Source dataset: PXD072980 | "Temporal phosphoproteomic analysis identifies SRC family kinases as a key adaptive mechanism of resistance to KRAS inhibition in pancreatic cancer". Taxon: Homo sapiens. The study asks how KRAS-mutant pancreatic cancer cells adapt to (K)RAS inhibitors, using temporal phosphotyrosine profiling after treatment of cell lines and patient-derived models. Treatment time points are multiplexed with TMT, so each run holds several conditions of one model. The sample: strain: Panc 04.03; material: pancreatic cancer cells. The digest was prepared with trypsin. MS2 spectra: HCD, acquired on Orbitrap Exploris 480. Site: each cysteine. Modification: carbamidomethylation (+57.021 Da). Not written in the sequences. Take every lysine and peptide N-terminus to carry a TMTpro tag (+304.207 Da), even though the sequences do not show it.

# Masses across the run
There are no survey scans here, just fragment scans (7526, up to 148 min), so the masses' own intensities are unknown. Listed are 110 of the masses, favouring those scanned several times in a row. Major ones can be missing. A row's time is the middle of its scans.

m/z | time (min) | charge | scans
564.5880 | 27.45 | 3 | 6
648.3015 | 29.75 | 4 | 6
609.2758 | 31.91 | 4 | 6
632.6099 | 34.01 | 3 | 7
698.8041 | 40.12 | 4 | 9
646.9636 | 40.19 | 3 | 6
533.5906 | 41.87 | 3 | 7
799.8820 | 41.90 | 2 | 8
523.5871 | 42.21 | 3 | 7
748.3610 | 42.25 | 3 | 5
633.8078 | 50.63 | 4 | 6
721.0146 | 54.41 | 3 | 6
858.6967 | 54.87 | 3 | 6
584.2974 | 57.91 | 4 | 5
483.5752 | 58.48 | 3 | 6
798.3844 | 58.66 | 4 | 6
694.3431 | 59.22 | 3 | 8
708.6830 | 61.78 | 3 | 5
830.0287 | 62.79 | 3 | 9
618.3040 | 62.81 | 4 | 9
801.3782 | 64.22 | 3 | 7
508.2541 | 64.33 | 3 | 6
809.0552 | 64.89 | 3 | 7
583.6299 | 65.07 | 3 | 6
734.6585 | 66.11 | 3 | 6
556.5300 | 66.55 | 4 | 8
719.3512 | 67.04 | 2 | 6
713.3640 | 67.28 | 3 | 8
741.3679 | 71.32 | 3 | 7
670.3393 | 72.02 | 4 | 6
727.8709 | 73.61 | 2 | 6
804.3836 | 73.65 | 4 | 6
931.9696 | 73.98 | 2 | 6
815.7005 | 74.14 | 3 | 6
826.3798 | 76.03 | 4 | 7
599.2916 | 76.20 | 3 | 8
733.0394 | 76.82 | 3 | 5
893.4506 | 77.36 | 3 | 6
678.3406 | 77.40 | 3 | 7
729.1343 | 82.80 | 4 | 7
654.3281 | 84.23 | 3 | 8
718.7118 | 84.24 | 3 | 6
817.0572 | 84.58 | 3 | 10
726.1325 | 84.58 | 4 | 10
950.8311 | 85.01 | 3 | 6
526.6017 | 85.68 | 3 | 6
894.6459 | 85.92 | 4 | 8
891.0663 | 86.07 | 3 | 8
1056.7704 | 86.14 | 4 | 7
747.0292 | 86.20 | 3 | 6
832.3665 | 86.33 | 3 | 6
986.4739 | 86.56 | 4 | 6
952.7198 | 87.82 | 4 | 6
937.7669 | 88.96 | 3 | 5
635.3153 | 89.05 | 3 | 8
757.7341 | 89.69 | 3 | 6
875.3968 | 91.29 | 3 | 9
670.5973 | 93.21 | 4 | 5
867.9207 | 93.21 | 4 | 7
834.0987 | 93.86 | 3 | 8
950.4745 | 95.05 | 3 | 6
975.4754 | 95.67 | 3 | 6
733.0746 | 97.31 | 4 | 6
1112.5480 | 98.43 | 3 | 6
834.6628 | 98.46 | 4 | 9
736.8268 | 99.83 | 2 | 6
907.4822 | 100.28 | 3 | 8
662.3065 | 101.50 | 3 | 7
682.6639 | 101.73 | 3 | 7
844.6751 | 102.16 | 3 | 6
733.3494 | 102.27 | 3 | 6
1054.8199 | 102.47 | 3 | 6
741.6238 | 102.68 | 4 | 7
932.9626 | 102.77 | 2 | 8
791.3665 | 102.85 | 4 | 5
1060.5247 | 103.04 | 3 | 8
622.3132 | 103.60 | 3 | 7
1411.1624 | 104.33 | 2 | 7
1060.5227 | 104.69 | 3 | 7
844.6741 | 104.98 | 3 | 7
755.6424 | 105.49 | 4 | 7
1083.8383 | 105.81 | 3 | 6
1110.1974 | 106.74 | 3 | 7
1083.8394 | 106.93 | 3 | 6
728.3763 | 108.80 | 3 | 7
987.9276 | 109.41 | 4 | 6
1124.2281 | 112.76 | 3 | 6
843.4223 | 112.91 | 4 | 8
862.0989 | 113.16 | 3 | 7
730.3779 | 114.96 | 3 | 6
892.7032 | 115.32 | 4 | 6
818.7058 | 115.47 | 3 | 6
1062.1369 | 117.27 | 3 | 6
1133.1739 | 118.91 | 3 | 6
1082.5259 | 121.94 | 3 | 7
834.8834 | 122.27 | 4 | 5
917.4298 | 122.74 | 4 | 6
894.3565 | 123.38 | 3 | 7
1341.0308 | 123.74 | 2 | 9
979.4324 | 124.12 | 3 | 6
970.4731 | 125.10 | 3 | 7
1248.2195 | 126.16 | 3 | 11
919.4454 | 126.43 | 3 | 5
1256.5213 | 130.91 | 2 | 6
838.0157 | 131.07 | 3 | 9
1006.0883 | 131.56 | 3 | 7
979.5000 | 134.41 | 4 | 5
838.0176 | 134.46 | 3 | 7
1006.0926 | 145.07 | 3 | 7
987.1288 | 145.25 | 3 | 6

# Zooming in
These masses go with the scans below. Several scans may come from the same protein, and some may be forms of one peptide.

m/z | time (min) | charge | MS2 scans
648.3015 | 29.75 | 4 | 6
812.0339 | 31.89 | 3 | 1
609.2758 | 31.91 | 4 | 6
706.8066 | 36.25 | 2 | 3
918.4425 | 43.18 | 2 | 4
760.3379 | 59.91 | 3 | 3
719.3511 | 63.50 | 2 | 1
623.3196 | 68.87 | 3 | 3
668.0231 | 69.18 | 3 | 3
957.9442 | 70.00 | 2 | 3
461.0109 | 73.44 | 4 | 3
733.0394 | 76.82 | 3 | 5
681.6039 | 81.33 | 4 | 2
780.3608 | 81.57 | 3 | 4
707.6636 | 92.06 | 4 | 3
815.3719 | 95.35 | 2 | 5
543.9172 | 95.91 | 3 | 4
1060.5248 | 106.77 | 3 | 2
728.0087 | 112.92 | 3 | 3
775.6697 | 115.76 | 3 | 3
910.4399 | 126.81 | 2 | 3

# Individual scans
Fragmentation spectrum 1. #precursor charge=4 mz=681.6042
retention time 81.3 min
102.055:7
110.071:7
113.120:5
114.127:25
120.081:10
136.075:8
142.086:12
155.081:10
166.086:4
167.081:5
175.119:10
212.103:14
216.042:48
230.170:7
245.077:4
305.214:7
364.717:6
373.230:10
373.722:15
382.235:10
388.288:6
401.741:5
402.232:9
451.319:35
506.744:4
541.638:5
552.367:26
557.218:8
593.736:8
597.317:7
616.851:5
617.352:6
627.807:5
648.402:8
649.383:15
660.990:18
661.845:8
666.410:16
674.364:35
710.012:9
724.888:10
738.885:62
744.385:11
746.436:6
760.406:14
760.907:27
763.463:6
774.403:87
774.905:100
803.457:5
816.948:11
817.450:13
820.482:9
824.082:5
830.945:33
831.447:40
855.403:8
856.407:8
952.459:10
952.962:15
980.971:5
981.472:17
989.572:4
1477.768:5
Ranking:
* TFLRPSPEDEAIY[+79.9663]GPNTK	99%
From: Tight junction protein 2 (TJP2, Q9UDY2)
Peak labels:
y1 451.319
y2 552.367
y4 763.463
y4 2+ 382.235
y5 820.482
b3 666.410
b8 2+ 616.851
b9 2+ 674.364
b10 2+ 738.885
b11 2+ 774.403
b12 2+ 830.945
b13 2+ 952.459
b14 2+ 980.971
y3-NH3 649.383
y4-NH3 746.436
y4-H2O 2+ 373.230
y4-NH3 2+ 373.722
y5-NH3 803.457
y5-H2O 2+ 401.741
y5-NH3 2+ 402.232
b3-H2O 648.402
b6-NH3 989.572
internal GP 155.081
internal PN 212.103
internal ED 245.077
E immonium 102.055
F immonium 120.081
Y immonium 136.075
Y(ph) immonium 216.042
tag ion 305.214
b8 2+ isotope 617.352
b11 2+ isotope 774.905
b12 2+ isotope 831.447
b13 2+ isotope 952.962

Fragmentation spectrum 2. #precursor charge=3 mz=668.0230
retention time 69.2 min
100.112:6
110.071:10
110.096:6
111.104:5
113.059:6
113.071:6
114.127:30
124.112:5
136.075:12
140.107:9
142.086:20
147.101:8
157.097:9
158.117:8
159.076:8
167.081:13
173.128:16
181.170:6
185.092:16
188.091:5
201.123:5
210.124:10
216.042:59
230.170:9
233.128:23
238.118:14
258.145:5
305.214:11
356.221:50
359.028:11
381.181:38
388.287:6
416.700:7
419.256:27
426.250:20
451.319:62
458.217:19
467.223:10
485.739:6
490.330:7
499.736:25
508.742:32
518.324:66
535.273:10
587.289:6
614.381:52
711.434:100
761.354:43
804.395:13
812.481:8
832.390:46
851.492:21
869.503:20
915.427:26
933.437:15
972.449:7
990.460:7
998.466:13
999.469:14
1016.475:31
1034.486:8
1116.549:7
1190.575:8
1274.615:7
Ranking:
* NVY[+79.9663]ATTVGTPYK	99%
From: Golgin subfamily A member 4 (GOLGA4, Q13439)
Peak labels:
y1 451.319
y2 614.381
y3 711.434
y3 2+ 356.221
y4 812.481
y5 869.503
b1 419.256
b2 518.324
b3 761.354
b4 832.390
b5 933.437
b6 1034.486
b8 1190.575
y5-H2O 851.492
y5-H2O 2+ 426.250
b5-H2O 915.427
b6-H2O 1016.475
a2 490.330
a4 804.395
internal VG 157.097
internal GT 159.076
internal TV-CO 173.128
internal TV 201.123
internal TVG 258.145
Y immonium 136.075
Y(ph) immonium 216.042
tag ion 305.214

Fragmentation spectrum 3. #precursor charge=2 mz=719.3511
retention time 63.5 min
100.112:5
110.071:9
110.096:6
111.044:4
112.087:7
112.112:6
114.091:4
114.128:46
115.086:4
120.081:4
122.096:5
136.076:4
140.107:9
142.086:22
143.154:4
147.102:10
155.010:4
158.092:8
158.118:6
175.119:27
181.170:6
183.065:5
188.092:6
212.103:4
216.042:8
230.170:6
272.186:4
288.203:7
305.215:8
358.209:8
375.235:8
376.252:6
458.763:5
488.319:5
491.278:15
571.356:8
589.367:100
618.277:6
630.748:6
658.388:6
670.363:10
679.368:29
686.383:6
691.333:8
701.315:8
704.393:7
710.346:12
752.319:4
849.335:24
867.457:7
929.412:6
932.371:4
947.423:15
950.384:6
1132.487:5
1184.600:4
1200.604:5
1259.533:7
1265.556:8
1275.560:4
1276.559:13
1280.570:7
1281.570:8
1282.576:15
Ranking:
* ADY[+79.9663]DTLSLR	99%
From: Plakophilin-3 (PKP3, Q9Y446)
Peak labels:
y1 175.119
y2 288.203
y3 375.235
y4 488.319
y5 589.367
y6 704.393
y7 947.423
b1 376.252
b2 491.278
b4 849.335
b5 950.384
y1-NH3 158.092
y3-NH3 358.209
y5-H2O 571.356
y6-H2O 686.383
y7-H2O 929.412
b5-H2O 932.371
b7-H2O 1132.487
precursor-H3PO4 2+ 670.363
precursor-H2O 2+ 710.346
R-NH3 immonium 112.087
Y immonium 136.076
Y(ph) immonium 216.042
tag ion 305.215

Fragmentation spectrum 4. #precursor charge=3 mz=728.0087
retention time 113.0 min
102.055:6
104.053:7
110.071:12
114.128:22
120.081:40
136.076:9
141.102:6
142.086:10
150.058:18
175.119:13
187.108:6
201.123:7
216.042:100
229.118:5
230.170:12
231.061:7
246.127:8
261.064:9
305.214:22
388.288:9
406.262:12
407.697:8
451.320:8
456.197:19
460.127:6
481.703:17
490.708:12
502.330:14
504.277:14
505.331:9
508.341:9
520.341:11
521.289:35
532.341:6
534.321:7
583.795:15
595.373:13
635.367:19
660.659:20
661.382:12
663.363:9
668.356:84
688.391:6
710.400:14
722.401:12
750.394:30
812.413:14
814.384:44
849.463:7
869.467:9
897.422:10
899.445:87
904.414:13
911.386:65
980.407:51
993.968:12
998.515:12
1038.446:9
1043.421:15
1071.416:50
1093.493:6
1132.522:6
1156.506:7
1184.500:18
Ranking:
* TDFY[+79.9663]CLVSKDDM	99%
From: Single Ig IL-1-related receptor (SIGIRR, Q6IA17)
Peak labels:
y1 150.058
y4 812.413
y5 899.445
y6 998.515
b1 406.262
b2 521.289
b3 668.356
b4 911.386
b5 1071.416
b6 1184.500
a5 1043.421
a6 1156.506
internal SKD 635.367
internal KDD 663.363
internal SKDD 750.394
M immonium 104.053
F immonium 120.081
Y immonium 136.076
Y(ph) immonium 216.042
tag ion 305.214

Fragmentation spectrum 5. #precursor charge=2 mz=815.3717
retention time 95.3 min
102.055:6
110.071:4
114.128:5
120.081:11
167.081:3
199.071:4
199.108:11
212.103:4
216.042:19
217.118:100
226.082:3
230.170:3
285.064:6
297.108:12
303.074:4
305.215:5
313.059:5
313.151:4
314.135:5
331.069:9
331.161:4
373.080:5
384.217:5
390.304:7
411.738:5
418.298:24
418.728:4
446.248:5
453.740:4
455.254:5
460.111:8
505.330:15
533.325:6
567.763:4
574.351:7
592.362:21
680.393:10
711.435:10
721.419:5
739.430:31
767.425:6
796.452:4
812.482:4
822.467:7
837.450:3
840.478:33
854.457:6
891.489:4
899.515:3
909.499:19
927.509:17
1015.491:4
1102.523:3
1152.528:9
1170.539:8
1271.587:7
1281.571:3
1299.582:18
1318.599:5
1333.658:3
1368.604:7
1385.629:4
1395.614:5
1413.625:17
Ranking:
* LSSFTSY[+79.9663]ENPT	99%
From: Protein-tyrosine kinase 6 (PTK6, Q13882)
Peak labels:
y2 217.118
y3 331.161
b1 418.298
b2 505.330
b3 592.362
b4 739.430
b5 840.478
b6 927.509
b7 1170.539
b8 1299.582
b9 1413.625
y1-H2O 102.055
y2-H2O 199.108
y3-H2O 313.151
y3-NH3 314.135
b3-H2O 574.351
b4-H2O 721.419
b5-H2O 822.467
b6-H2O 909.499
b7-H2O 1152.528
b8-H2O 1281.571
b9-H2O 1395.614
a1 390.304
a4 711.435
a5 812.482
a6 899.515
a8 1271.587
a9 1385.629
internal NP 212.103
internal SY[+79.9663]-CO 303.074
internal SY[+79.9663]-H2O 313.059
internal SY[+79.9663] 331.069
internal Y[+79.9663]E 373.080
internal SY[+79.9663]E 460.111
F immonium 120.081
Y(ph) immonium 216.042
tag ion 305.215

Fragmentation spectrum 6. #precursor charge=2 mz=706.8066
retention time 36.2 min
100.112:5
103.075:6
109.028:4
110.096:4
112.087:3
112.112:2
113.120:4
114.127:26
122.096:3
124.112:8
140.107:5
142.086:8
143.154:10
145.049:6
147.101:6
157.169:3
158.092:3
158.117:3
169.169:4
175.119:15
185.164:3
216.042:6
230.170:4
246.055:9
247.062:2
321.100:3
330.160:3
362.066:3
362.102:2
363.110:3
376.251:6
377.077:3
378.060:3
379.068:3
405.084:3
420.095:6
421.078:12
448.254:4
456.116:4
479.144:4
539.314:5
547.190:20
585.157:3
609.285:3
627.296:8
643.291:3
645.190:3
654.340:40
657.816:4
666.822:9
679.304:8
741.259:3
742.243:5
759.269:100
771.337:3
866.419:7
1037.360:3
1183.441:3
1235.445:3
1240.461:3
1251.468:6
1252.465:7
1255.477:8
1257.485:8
Ranking:
* AYDPDY[+79.9663]ER	99%
From: Tight junction protein 2 (TJP2, Q9UDY2)
Peak labels:
y1 175.119
y3 547.190
y5 759.269
y7 1037.360
b1 376.251
b2 539.314
b3 654.340
b5 866.419
y1-NH3 158.092
y4-NH3 645.190
y5-H2O 741.259
y5-NH3 742.243
precursor-H3PO4 2+ 657.816
internal PDY[+79.9663] 456.116
internal PDY[+79.9663]E 585.157
R-NH3 immonium 112.087
Y(ph) immonium 216.042

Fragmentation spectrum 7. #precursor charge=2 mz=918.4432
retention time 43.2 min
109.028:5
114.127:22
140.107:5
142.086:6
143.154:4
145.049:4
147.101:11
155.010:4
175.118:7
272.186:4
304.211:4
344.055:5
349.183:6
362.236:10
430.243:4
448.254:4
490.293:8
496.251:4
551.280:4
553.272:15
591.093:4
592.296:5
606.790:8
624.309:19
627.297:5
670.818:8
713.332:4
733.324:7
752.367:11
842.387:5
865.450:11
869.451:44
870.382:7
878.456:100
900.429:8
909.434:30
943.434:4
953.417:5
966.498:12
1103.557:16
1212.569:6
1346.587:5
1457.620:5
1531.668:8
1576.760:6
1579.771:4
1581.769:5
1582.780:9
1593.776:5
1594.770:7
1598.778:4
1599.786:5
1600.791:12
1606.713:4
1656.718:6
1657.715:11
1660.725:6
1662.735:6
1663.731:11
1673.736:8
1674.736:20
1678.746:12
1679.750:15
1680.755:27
Ranking:
* GQY[+79.9663]HTLQAGFSSR	99%
From: Plakophilin-3 (PKP3, Q9Y446)
Peak labels:
y1 175.118
y3 349.183
y4 496.251
y5 553.272
y6 624.309
y7 752.367
y8 865.450
y9 966.498
y10 1103.557
y11 1346.587
b1 362.236
b2 490.293
b3 733.324
b4 870.382
b7 1212.569
b7 2+ 606.790
b9 2+ 670.818
y12-NH3 1457.620
b5-H2O 953.417
a4 842.387
precursor-H3PO4 2+ 869.451
precursor-H2O 2+ 909.434

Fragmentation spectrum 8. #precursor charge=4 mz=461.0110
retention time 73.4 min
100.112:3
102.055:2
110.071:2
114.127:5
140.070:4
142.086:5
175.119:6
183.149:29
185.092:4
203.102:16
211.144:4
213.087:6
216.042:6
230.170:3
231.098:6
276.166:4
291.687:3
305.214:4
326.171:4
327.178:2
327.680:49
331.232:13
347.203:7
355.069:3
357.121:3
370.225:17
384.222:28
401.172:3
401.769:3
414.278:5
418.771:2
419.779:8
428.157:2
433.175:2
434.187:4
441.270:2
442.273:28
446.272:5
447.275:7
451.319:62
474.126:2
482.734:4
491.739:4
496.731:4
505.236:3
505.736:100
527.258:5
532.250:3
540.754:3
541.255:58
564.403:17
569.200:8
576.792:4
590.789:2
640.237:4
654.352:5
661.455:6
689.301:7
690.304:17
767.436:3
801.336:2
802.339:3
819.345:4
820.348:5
Ranking:
* HPDIY[+79.9663]AVPIK	99%
From: Tight junction protein 2 (TJP2, Q9UDY2)
Peak labels:
y1 451.319
y2 564.403
y3 661.455
y3 2+ 331.232
b1 442.273
b3 654.352
b3 2+ 327.680
b4 767.436
b4 2+ 384.222
b5 2+ 505.736
b6 2+ 541.255
b7 2+ 590.789
b5-H2O 2+ 496.731
b6-H2O 2+ 532.250
a1 414.278
internal PI-CO 183.149
internal PD-CO 185.092
internal PI 211.144
internal PD 213.087
internal PDI 326.171
internal IY[+79.9663] 357.121
internal IY[+79.9663]A 428.157
internal PDIY[+79.9663] 569.200
internal PDIY[+79.9663]A 640.237
H immonium 110.071
Y(ph) immonium 216.042
tag ion 305.214

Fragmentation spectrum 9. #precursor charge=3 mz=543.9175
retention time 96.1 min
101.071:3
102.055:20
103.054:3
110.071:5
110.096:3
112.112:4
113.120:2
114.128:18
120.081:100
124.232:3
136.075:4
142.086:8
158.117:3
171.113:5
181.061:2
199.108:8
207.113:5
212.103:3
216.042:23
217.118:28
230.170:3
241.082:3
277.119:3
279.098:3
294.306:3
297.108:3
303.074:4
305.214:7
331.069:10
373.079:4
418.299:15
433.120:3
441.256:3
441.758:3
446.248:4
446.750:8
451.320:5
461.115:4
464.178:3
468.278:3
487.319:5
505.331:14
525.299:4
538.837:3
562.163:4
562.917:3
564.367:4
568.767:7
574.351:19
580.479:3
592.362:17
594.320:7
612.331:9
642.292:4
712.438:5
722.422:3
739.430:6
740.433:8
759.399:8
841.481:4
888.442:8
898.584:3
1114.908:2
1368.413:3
Same neutral mass as scan 5, in a different charge state. Recurring here: scan 5's b1, b2, b3, b4 and y2.
Ranking:
* LSSFTSY[+79.9663]ENPT	75%
* LSSFTS[+79.9663]YENPT	10%
* LSSFT[+79.9663]SYENPT	10%
Positional isomers that this scan does not fully resolve.
From: Protein-tyrosine kinase 6 (PTK6, Q13882)
Peak labels for the leading candidate:
y2 217.118
b1 418.299
b2 505.331
b3 592.362
b4 739.430
y1-H2O 102.055
y2-H2O 199.108
b2-H2O 487.319
b3-H2O 574.351
a3 564.367
internal NP 212.103
internal SY[+79.9663]-CO 303.074
internal SY[+79.9663] 331.069
internal Y[+79.9663]E 373.079
F immonium 120.081
Y immonium 136.075
Y(ph) immonium 216.042
tag ion 305.214

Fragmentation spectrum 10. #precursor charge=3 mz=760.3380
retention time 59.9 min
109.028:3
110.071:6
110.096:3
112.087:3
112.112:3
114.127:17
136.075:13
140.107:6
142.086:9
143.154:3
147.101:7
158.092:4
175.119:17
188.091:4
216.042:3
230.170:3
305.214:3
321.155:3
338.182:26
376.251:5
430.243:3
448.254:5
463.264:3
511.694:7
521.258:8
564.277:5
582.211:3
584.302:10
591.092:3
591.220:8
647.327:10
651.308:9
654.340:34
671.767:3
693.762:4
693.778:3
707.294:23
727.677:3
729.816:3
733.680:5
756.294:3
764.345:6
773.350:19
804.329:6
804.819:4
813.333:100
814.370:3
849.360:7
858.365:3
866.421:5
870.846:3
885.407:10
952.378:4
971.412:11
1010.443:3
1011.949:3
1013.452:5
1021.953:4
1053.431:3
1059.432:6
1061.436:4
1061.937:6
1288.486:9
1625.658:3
Relative to scan 6, the neutral mass is about 866.39 Da heavier. Shared peaks include that scan's b1, b3, b5 and y1. Shifted by that mass: scan 6's y5 to 1625.658 (y12 here).
Ranking:
* AYDPDY[+79.9663]ERAYSPEYR	99%
From: Tight junction protein 2 (TJP2, Q9UDY2)
Peak labels:
y1 175.119
y2 338.182
y4 564.277
y5 651.308
y6 814.370
y7 885.407
y8 2+ 521.258
y10 2+ 707.294
y12 1625.658
y12 2+ 813.333
y13 2+ 870.846
y14 2+ 952.378
b1 376.251
b3 654.340
b5 866.421
b11 2+ 858.365
b13 2+ 971.412
y1-NH3 158.092
y2-NH3 321.155
y11-NH3 2+ 756.294
y12-H2O 2+ 804.329
y12-NH3 2+ 804.819
b11-H2O 2+ 849.360
precursor-H3PO4 3+ 727.677
R-NH3 immonium 112.087
Y immonium 136.075
Y(ph) immonium 216.042
tag ion 305.214

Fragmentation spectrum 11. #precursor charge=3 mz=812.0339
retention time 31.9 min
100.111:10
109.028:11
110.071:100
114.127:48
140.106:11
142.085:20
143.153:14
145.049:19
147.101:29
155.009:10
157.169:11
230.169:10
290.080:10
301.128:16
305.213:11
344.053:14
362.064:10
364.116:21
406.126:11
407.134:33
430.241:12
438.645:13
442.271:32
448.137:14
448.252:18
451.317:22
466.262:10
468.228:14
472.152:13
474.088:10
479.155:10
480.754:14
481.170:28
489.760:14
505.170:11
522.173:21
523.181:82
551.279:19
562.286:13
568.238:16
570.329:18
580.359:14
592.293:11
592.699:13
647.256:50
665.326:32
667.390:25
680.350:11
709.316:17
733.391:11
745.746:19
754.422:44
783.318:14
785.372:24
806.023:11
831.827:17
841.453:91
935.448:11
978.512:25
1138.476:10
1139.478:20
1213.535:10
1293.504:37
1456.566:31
Ranking:
* HQYSDY[+79.9663]DYHSSSEK	98%
From: Tight junction protein 2 (TJP2, Q9UDY2)
Peak labels:
y1 451.317
y2 580.359
y3 667.390
y4 754.422
y5 841.453
y6 978.512
y6 2+ 489.760
b1 442.271
b2 570.329
b3 733.391
b5 935.448
b5 2+ 468.228
b7 1293.504
b7 2+ 647.256
b8 1456.566
y6-H2O 2+ 480.754
y7-H2O 2+ 562.286
b10-H2O 2+ 831.827
precursor-H2O 3+ 806.023
internal YH 301.128
internal DY[+79.9663]D 474.088
H immonium 110.071
tag ion 305.213

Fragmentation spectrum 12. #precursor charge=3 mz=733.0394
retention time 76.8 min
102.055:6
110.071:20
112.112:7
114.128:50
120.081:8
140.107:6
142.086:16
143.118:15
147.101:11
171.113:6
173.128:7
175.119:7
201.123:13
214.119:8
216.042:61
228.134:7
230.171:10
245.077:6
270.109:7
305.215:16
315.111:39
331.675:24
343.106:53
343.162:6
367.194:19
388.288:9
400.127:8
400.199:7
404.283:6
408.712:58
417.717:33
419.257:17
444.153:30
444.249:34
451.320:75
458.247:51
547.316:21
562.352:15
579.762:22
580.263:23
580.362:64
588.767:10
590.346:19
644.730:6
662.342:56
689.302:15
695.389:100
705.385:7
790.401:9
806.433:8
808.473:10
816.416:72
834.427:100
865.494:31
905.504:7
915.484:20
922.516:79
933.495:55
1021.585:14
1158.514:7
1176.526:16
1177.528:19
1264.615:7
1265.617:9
Ranking:
* NQDATVY[+79.9663]VGGLDEK	99%
From: Splicing factor 3B subunit 4 (SF3B4, Q15427)
Peak labels:
y1 451.320
y2 580.362
y3 695.389
y4 808.473
y5 865.494
y6 922.516
y7 1021.585
y8 1264.615
b1 419.257
b2 547.316
b3 662.342
b5 834.427
b6 933.495
b7 1176.526
y2-H2O 562.352
b5-H2O 816.416
b6-H2O 915.484
b7-H2O 1158.514
a5 806.433
a6 905.504
internal GL-CO 143.118
internal GL 171.113
internal TV-CO 173.128
internal TV 201.123
internal VGG 214.119
internal GGL 228.134
internal DE 245.077
internal VY[+79.9663]-CO 315.111
internal VY[+79.9663] 343.106
internal GGLD 343.162
internal Y[+79.9663]VG 400.127
internal TVY[+79.9663] 444.153
E immonium 102.055
Y(ph) immonium 216.042
tag ion 305.215
b7 isotope 1177.528
y8 isotope 1265.617

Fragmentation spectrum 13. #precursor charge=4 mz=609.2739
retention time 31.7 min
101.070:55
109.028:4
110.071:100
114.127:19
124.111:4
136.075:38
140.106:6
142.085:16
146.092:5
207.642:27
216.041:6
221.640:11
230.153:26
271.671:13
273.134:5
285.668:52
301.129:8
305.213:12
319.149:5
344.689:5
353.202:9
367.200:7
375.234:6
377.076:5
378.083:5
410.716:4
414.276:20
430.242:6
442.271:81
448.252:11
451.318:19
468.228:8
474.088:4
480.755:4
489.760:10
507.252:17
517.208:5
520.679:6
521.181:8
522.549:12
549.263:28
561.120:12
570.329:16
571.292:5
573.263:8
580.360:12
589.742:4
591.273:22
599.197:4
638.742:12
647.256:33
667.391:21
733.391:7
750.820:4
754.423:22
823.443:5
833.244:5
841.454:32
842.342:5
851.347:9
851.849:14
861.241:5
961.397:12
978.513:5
Same neutral mass as scan 11, at another charge and at about the same time. The peaks in common include scan 11's b7 2+, y1, y2, y3, y4, y5, y6 and y6 2+.
Ranking:
* HQYSDY[+79.9663]DYHSSSEK	99%
From: Tight junction protein 2 (TJP2, Q9UDY2)
Peak labels:
y1 451.318
y2 580.360
y3 667.391
y4 754.423
y5 841.454
y6 978.513
y6 2+ 489.760
y7 2+ 571.292
y11 2+ 851.347
b1 442.271
b1 2+ 221.640
b2 570.329
b2 2+ 285.668
b3 733.391
b3 2+ 367.200
b4 2+ 410.716
b5 2+ 468.228
b6 2+ 589.742
b7 2+ 647.256
y5-H2O 823.443
y6-H2O 2+ 480.755
y11-H2O 2+ 842.342
b7-NH3 2+ 638.742
a1 414.276
internal YH-CO 273.134
internal YH 301.129
internal DY[+79.9663]D 474.088
internal SDY[+79.9663]D 561.120
Q immonium 101.070
H immonium 110.071
Y immonium 136.075
Y(ph) immonium 216.041
tag ion 305.213
y11 2+ isotope 851.849

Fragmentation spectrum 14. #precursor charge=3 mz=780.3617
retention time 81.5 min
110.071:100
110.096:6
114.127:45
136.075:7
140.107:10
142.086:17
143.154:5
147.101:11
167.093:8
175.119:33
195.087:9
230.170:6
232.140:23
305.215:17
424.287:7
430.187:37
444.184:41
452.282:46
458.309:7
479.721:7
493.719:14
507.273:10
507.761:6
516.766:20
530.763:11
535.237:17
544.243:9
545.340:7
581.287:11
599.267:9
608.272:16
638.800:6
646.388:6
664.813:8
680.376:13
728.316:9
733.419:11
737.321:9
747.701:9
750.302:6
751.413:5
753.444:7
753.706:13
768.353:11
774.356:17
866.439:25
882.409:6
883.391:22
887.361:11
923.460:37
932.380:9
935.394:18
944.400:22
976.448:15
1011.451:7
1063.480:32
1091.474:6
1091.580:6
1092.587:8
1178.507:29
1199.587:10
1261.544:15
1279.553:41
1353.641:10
Ranking:
* FPMADGHTDSY[+79.9663]STSAVLR	99%
From: Liprin-alpha-1 (PPFIA1, Q13136)
Peak labels:
y1 175.119
y4 458.309
y5 545.340
y6 646.388
y7 733.419
y8 976.448
y9 1063.480
y10 1178.507
y11 1279.553
y13 2+ 737.321
y17 2+ 944.400
b1 452.282
b3 680.376
b4 751.413
b5 866.439
b6 923.460
b7 2+ 530.763
b8 2+ 581.287
b9 2+ 638.800
y8-H2O 2+ 479.721
y11-H2O 1261.544
y13-H2O 2+ 728.316
y16-NH3 2+ 887.361
y17-H2O 2+ 935.394
b14-H2O 2+ 932.380
a1 424.287
precursor-H3PO4 3+ 747.701
precursor-H2O 3+ 774.356
internal GH-CO 167.093
internal GH 195.087
H immonium 110.071
Y immonium 136.075
tag ion 305.215

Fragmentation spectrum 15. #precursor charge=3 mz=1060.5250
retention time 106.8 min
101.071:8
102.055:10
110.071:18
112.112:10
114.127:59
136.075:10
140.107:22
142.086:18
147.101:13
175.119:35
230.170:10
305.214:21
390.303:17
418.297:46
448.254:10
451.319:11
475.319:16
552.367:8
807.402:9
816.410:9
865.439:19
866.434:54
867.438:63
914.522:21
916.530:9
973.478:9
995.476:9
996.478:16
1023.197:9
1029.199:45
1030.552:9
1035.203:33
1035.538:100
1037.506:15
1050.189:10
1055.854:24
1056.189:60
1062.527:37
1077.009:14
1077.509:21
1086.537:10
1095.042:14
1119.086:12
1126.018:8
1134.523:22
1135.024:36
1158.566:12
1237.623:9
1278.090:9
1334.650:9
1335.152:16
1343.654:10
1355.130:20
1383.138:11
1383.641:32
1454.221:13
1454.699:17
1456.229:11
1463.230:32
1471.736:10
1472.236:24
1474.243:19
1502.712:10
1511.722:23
Ranking:
* LGPGGLDDRY[+79.9663]SLVSEQLEPAATSTYR	55%
* something else	45%
From: Plakophilin-3 (PKP3, Q9Y446), if the peptide is right
Peak labels:
y1 175.119
y8 866.434
y9 995.476
b1 418.297
b2 475.319
b7 914.522
y16-H2O 2+ 867.438
a1 390.303
Q immonium 101.071
E immonium 102.055
Y immonium 136.075
tag ion 305.214

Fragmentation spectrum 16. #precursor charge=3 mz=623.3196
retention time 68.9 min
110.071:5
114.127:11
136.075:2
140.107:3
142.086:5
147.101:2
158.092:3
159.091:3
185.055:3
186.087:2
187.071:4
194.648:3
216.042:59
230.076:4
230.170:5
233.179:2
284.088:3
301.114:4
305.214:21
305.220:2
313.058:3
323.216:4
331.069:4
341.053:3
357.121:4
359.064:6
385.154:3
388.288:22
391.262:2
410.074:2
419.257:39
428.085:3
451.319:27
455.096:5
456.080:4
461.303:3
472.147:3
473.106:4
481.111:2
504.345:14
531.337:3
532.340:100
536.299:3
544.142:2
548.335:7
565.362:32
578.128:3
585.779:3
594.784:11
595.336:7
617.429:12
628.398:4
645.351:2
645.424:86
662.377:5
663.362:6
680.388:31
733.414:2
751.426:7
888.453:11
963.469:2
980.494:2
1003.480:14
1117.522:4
Ranking:
* NLIY[+79.9663]DNADNK	99%
From: Plakophilin-3 (PKP3, Q9Y446)
Peak labels:
y1 451.319
y2 565.362
y3 680.388
y4 751.426
y6 980.494
b1 419.257
b2 532.340
b3 645.424
b4 888.453
b5 1003.480
b6 1117.522
y2-NH3 548.335
y3-H2O 662.377
y3-NH3 663.362
y4-H2O 733.414
y6-NH3 963.469
b3-NH3 628.398
a1 391.262
a2 504.345
a3 617.429
internal NA-CO 158.092
internal NA 186.087
internal AD 187.071
internal DN 230.076
internal DNA 301.114
internal Y[+79.9663]D-CO 331.069
internal IY[+79.9663] 357.121
internal Y[+79.9663]D 359.064
internal IY[+79.9663]D 472.147
internal Y[+79.9663]DN 473.106
internal Y[+79.9663]DNA 544.142
Y immonium 136.075
Y(ph) immonium 216.042
tag ion 305.214

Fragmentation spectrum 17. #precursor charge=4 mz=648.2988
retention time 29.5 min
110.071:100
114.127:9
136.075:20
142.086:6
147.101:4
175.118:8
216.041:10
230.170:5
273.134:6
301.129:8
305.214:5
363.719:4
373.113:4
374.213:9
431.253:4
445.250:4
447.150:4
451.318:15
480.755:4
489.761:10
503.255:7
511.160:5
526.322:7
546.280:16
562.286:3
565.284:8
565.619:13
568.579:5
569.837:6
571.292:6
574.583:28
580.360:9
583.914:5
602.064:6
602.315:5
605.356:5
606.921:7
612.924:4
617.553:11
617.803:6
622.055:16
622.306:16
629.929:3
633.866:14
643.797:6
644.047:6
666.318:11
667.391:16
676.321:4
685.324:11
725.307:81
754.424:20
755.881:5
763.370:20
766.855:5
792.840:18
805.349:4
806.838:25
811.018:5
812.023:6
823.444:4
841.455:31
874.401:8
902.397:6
Relative to scan 11, the neutral mass is about 156.09 Da heavier. Recurring here: scan 11's y1, y2, y3, y4, y5 and y6 2+. Shifted by that mass, divided by the ion's charge: scan 11's b5 2+ to 546.280 (b6 2+ here), b7 2+ to 725.307 (b8 2+ here).
Ranking:
* RHQYSDY[+79.9663]DYHSSSEK	85%
* RHQYSDYDY[+79.9663]HSSSEK	5%
Positional isomers that this scan does not fully resolve.
From: Tight junction protein 2 (TJP2, Q9UDY2)
Peak labels for the leading candidate:
y1 451.318
y2 580.360
y3 667.391
y4 754.424
y5 841.455
y6 2+ 489.761
y7 2+ 571.292
b3 2+ 363.719
b4 2+ 445.250
b6 2+ 546.280
b8 2+ 725.307
b9 2+ 806.838
b10 3+ 583.914
b11 3+ 612.924
y5-H2O 823.444
y6-H2O 2+ 480.755
y7-H2O 2+ 562.286
precursor-H2O 4+ 643.797
precursor-NH3 4+ 644.047
internal YH-CO 273.134
internal YH 301.129
H immonium 110.071
Y immonium 136.075
Y(ph) immonium 216.041
tag ion 305.214

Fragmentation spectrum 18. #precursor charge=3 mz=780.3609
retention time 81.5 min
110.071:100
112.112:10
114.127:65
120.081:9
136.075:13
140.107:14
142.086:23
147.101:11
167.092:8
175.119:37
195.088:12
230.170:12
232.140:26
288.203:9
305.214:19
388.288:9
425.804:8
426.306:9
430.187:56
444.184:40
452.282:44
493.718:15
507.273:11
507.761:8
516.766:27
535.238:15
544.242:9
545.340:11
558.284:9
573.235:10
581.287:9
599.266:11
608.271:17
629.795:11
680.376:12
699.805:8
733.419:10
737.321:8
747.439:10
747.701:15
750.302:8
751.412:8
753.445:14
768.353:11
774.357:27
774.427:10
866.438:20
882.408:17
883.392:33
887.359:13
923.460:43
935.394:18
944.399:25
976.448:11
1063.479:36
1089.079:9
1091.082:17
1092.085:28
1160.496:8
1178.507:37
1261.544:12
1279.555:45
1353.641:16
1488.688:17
The same precursor as scan 14 and at about the same time. Recurring here: scan 14's y5, y7, y8, y9, y10, y11, y13 2+ and y17 2+.
Ranking:
* FPMADGHTDSY[+79.9663]STSAVLR	99%
From: Liprin-alpha-1 (PPFIA1, Q13136)
Peak labels:
y1 175.119
y2 288.203
y5 545.340
y7 733.419
y8 976.448
y9 1063.479
y10 1178.507
y11 1279.555
y13 2+ 737.321
y17 2+ 944.399
b1 452.282
b3 680.376
b4 751.412
b5 866.438
b6 923.460
b8 2+ 581.287
y10-H2O 1160.496
y11-H2O 1261.544
y12-H2O 2+ 699.805
y16-NH3 2+ 887.359
y17-H2O 2+ 935.394
b9-H2O 2+ 629.795
precursor-H3PO4 3+ 747.701
precursor-H2O 3+ 774.357
internal GH-CO 167.092
internal GH 195.088
H immonium 110.071
F immonium 120.081
Y immonium 136.075
tag ion 305.214

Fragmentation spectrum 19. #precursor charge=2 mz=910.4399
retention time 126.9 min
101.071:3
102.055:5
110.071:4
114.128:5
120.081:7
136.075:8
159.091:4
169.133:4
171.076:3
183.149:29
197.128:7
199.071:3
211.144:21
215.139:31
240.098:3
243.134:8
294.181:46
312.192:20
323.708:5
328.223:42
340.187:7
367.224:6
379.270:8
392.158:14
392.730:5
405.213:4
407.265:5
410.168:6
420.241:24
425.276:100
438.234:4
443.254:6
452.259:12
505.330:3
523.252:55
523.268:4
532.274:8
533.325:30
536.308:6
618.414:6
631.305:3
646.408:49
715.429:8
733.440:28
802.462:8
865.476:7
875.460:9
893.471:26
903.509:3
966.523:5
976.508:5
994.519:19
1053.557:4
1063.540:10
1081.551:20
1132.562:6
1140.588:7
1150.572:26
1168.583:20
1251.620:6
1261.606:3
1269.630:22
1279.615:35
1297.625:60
Ranking:
* DLLSCTSSEPLT[+79.9663]L	99%
From: Transmembrane protein 54 (TMEM54, Q969K7)
Peak labels:
y4 523.252
b1 420.241
b2 533.325
b3 646.408
b4 733.440
b5 893.471
b6 994.519
b7 1081.551
b8 1168.583
b9 1297.625
y2-H3PO4 215.139
y3-H3PO4 328.223
y4-H3PO4 425.276
b4-H2O 715.429
b5-H2O 875.460
b6-H2O 976.508
b7-H2O 1063.540
b8-H2O 1150.572
b9-H2O 1279.615
a2 505.330
a3 618.414
a5 865.476
a6 966.523
a7 1053.557
a8 1140.588
a9 1269.630
internal PL-CO 183.149
internal PL 211.144
internal EPL 340.187
internal PLT[+79.9663] 392.158
E immonium 102.055

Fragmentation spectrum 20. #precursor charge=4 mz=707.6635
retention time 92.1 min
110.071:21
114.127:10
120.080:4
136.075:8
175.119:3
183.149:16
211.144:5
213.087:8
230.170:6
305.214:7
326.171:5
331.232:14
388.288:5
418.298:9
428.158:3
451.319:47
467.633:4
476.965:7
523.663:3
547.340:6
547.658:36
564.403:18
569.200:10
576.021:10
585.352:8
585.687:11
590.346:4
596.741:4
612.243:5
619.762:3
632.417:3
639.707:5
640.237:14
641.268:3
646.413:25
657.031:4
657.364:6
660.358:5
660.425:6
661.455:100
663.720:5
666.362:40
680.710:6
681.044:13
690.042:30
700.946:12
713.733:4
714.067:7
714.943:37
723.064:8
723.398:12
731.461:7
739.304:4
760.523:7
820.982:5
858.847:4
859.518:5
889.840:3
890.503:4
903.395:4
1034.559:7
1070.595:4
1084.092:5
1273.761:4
Against scan 8, this peptide measures about 986.61 Da heavier. The peaks in common include scan 8's y1, y2, y3 and y3 2+. Moved by the same mass, divided by the ion's charge: that scan's b3 2+ to 820.982 (b9 2+ here), b6 2+ to 1034.559 (b12 2+ here), b7 2+ to 1084.092 (b13 2+ here).
Ranking:
* IEIAQKHPDIY[+79.9663]AVPIK	99%
From: Tight junction protein 2 (TJP2, Q9UDY2)
Peak labels:
y1 451.319
y2 564.403
y3 661.455
y3 2+ 331.232
y4 760.523
b1 418.298
b2 547.340
b3 660.425
b4 731.461
b5 859.518
b6 2+ 646.413
b7 2+ 714.943
b7 3+ 476.965
b9 2+ 820.982
b9 3+ 547.658
b10 3+ 585.352
b11 3+ 666.362
b12 2+ 1034.559
b12 3+ 690.042
b13 2+ 1084.092
b13 3+ 723.064
internal PI-CO 183.149
internal PI 211.144
internal PD 213.087
internal PDI 326.171
internal IY[+79.9663]A 428.158
internal PDIY[+79.9663] 569.200
internal PDIY[+79.9663]A 640.237
internal PDIY[+79.9663]AV 739.304
H immonium 110.071
Y immonium 136.075
tag ion 305.214
b10 3+ isotope 585.687
b13 3+ isotope 723.398

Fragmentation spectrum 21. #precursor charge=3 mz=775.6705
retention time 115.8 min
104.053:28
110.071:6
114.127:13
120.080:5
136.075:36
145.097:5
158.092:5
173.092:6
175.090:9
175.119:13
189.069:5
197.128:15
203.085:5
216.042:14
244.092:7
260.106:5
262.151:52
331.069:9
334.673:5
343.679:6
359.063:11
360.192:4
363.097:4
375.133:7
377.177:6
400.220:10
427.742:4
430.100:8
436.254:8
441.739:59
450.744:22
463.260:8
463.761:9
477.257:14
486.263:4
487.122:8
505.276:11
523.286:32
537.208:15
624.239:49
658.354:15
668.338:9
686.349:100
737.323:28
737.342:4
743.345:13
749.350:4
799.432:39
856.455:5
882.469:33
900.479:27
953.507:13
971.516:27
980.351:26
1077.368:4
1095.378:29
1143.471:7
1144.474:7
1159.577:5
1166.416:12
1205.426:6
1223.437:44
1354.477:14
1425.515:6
Ranking:
* MSYLTAMGADY[+79.9663]LSCDSR	99%
From: Tight junction protein 2 (TJP2, Q9UDY2)
Peak labels:
y1 175.119
y2 262.151
y3 377.177
y4 537.208
y5 624.239
y6 737.323
y7 980.351
y8 1095.378
y9 1166.416
y10 1223.437
y11 1354.477
y12 1425.515
b1 436.254
b2 523.286
b3 686.349
b4 799.432
b5 900.479
b6 971.516
b8 1159.577
y1-NH3 158.092
y8-H2O 1077.368
y10-H2O 1205.426
b2-H2O 505.276
b3-H2O 668.338
b5-H2O 882.469
b6-H2O 953.507
a3 658.354
internal TA-CO 145.097
internal TA 173.092
internal AM-CO 175.090
internal MG 189.069
internal AM 203.085
internal GAD 244.092
internal AMG 260.106
internal DY[+79.9663]-CO 331.069
internal DY[+79.9663] 359.063
internal SCD 363.097
internal MGAD 375.133
internal ADY[+79.9663] 430.100
internal GADY[+79.9663] 487.122
M immonium 104.053
Y immonium 136.075
Y(ph) immonium 216.042

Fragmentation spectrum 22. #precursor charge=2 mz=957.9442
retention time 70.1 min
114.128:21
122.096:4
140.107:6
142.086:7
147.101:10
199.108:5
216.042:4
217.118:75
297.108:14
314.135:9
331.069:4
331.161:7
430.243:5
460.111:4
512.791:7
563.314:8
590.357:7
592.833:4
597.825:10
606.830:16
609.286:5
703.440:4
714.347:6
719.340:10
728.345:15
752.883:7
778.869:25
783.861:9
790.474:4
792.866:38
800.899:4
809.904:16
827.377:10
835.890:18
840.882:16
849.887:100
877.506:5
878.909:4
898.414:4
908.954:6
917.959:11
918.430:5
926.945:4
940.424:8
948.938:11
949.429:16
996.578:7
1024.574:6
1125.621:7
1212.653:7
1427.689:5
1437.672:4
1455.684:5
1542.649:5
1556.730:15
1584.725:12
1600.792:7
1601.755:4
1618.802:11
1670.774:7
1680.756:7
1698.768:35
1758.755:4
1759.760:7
Against scan 5, this peptide measures about 285.14 Da heavier. The peaks in common include that scan's y2 and y3. Shifted by that mass: scan 5's b1 to 703.440 (b3 here), b2 to 790.474 (b4 here), b3 to 877.506 (b5 here), b4 to 1024.574 (b6 here), b5 to 1125.621 (b7 here).
Ranking:
* ERLSSFTSY[+79.9663]ENPT	95%
From: Protein-tyrosine kinase 6 (PTK6, Q13882)
Peak labels:
y2 217.118
y3 331.161
b2 590.357
b3 703.440
b4 790.474
b5 877.506
b6 1024.574
b6 2+ 512.791
b7 1125.621
b7 2+ 563.314
b8 1212.653
b8 2+ 606.830
b9 1455.684
b9 2+ 728.345
b10 1584.725
b10 2+ 792.866
b11 1698.768
b11 2+ 849.887
b12 2+ 898.414
y2-H2O 199.108
y3-NH3 314.135
b8-H2O 2+ 597.825
b9-H2O 1437.672
b9-H2O 2+ 719.340
b10-H2O 2+ 783.861
b11-H2O 1680.756
b11-H2O 2+ 840.882
a6 996.578
a9 1427.689
a10 1556.730
a11 1670.774
precursor-H3PO4 2+ 908.954
precursor-H2O 2+ 948.938
precursor-NH3 2+ 949.429
internal SY[+79.9663] 331.069
internal SY[+79.9663]E 460.111
Y(ph) immonium 216.042

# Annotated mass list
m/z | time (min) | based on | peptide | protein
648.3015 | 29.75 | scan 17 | RHQYSDY[+79.9663]DYHSSSEK (site uncertain) | TJP2
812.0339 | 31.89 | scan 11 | HQYSDY[+79.9663]DYHSSSEK | TJP2
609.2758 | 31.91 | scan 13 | HQYSDY[+79.9663]DYHSSSEK | TJP2
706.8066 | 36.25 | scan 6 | AYDPDY[+79.9663]ER | TJP2
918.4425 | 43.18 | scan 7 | GQY[+79.9663]HTLQAGFSSR | PKP3
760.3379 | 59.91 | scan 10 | AYDPDY[+79.9663]ERAYSPEYR | TJP2
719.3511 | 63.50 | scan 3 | ADY[+79.9663]DTLSLR | PKP3
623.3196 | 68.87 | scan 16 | NLIY[+79.9663]DNADNK | PKP3
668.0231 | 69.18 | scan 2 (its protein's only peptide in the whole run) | NVY[+79.9663]ATTVGTPYK | GOLGA4 (rests on one peptide)
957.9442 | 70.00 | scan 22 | ERLSSFTSY[+79.9663]ENPT | PTK6
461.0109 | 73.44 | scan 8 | HPDIY[+79.9663]AVPIK | TJP2
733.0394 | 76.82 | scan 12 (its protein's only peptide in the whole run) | NQDATVY[+79.9663]VGGLDEK | SF3B4 (rests on one peptide)
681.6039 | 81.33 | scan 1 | TFLRPSPEDEAIY[+79.9663]GPNTK | TJP2
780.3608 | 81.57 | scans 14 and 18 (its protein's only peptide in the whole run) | FPMADGHTDSY[+79.9663]STSAVLR | PPFIA1 (rests on one peptide)
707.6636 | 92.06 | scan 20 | IEIAQKHPDIY[+79.9663]AVPIK | TJP2
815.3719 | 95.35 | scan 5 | LSSFTSY[+79.9663]ENPT | PTK6
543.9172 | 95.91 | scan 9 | LSSFTSY[+79.9663]ENPT (site uncertain) | PTK6
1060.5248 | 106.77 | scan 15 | LGPGGLDDRY[+79.9663]SLVSEQLEPAATSTYR (uncertain) | PKP3, if the peptide is right
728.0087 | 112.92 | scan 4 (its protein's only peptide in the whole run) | TDFY[+79.9663]CLVSKDDM | SIGIRR (rests on one peptide)
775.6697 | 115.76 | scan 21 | MSYLTAMGADY[+79.9663]LSCDSR | TJP2
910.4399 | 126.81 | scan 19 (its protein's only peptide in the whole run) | DLLSCTSSEPLT[+79.9663]L | TMEM54 (rests on one peptide)

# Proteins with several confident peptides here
- Scans 1, 6, 8, 10, 11, 13, 17, 20 and 21: 8 peptides of Tight junction protein 2 (TJP2, Q9UDY2). These scans cover residues 256-270, 420-434, 494-511, 901-917 and 1108-1123 of its 1190 residues.
- Scans 3, 7 and 16: 3 peptides of Plakophilin-3 (PKP3, Q9Y446). These scans cover residues 82-94, 174-182 and 387-396 of its 797 residues. Scan 15 may belong here too.
- Scans 5, 9 and 22: 2 peptides of Protein-tyrosine kinase 6 (PTK6, Q13882). These scans cover residues 439-451 of its 451 residues.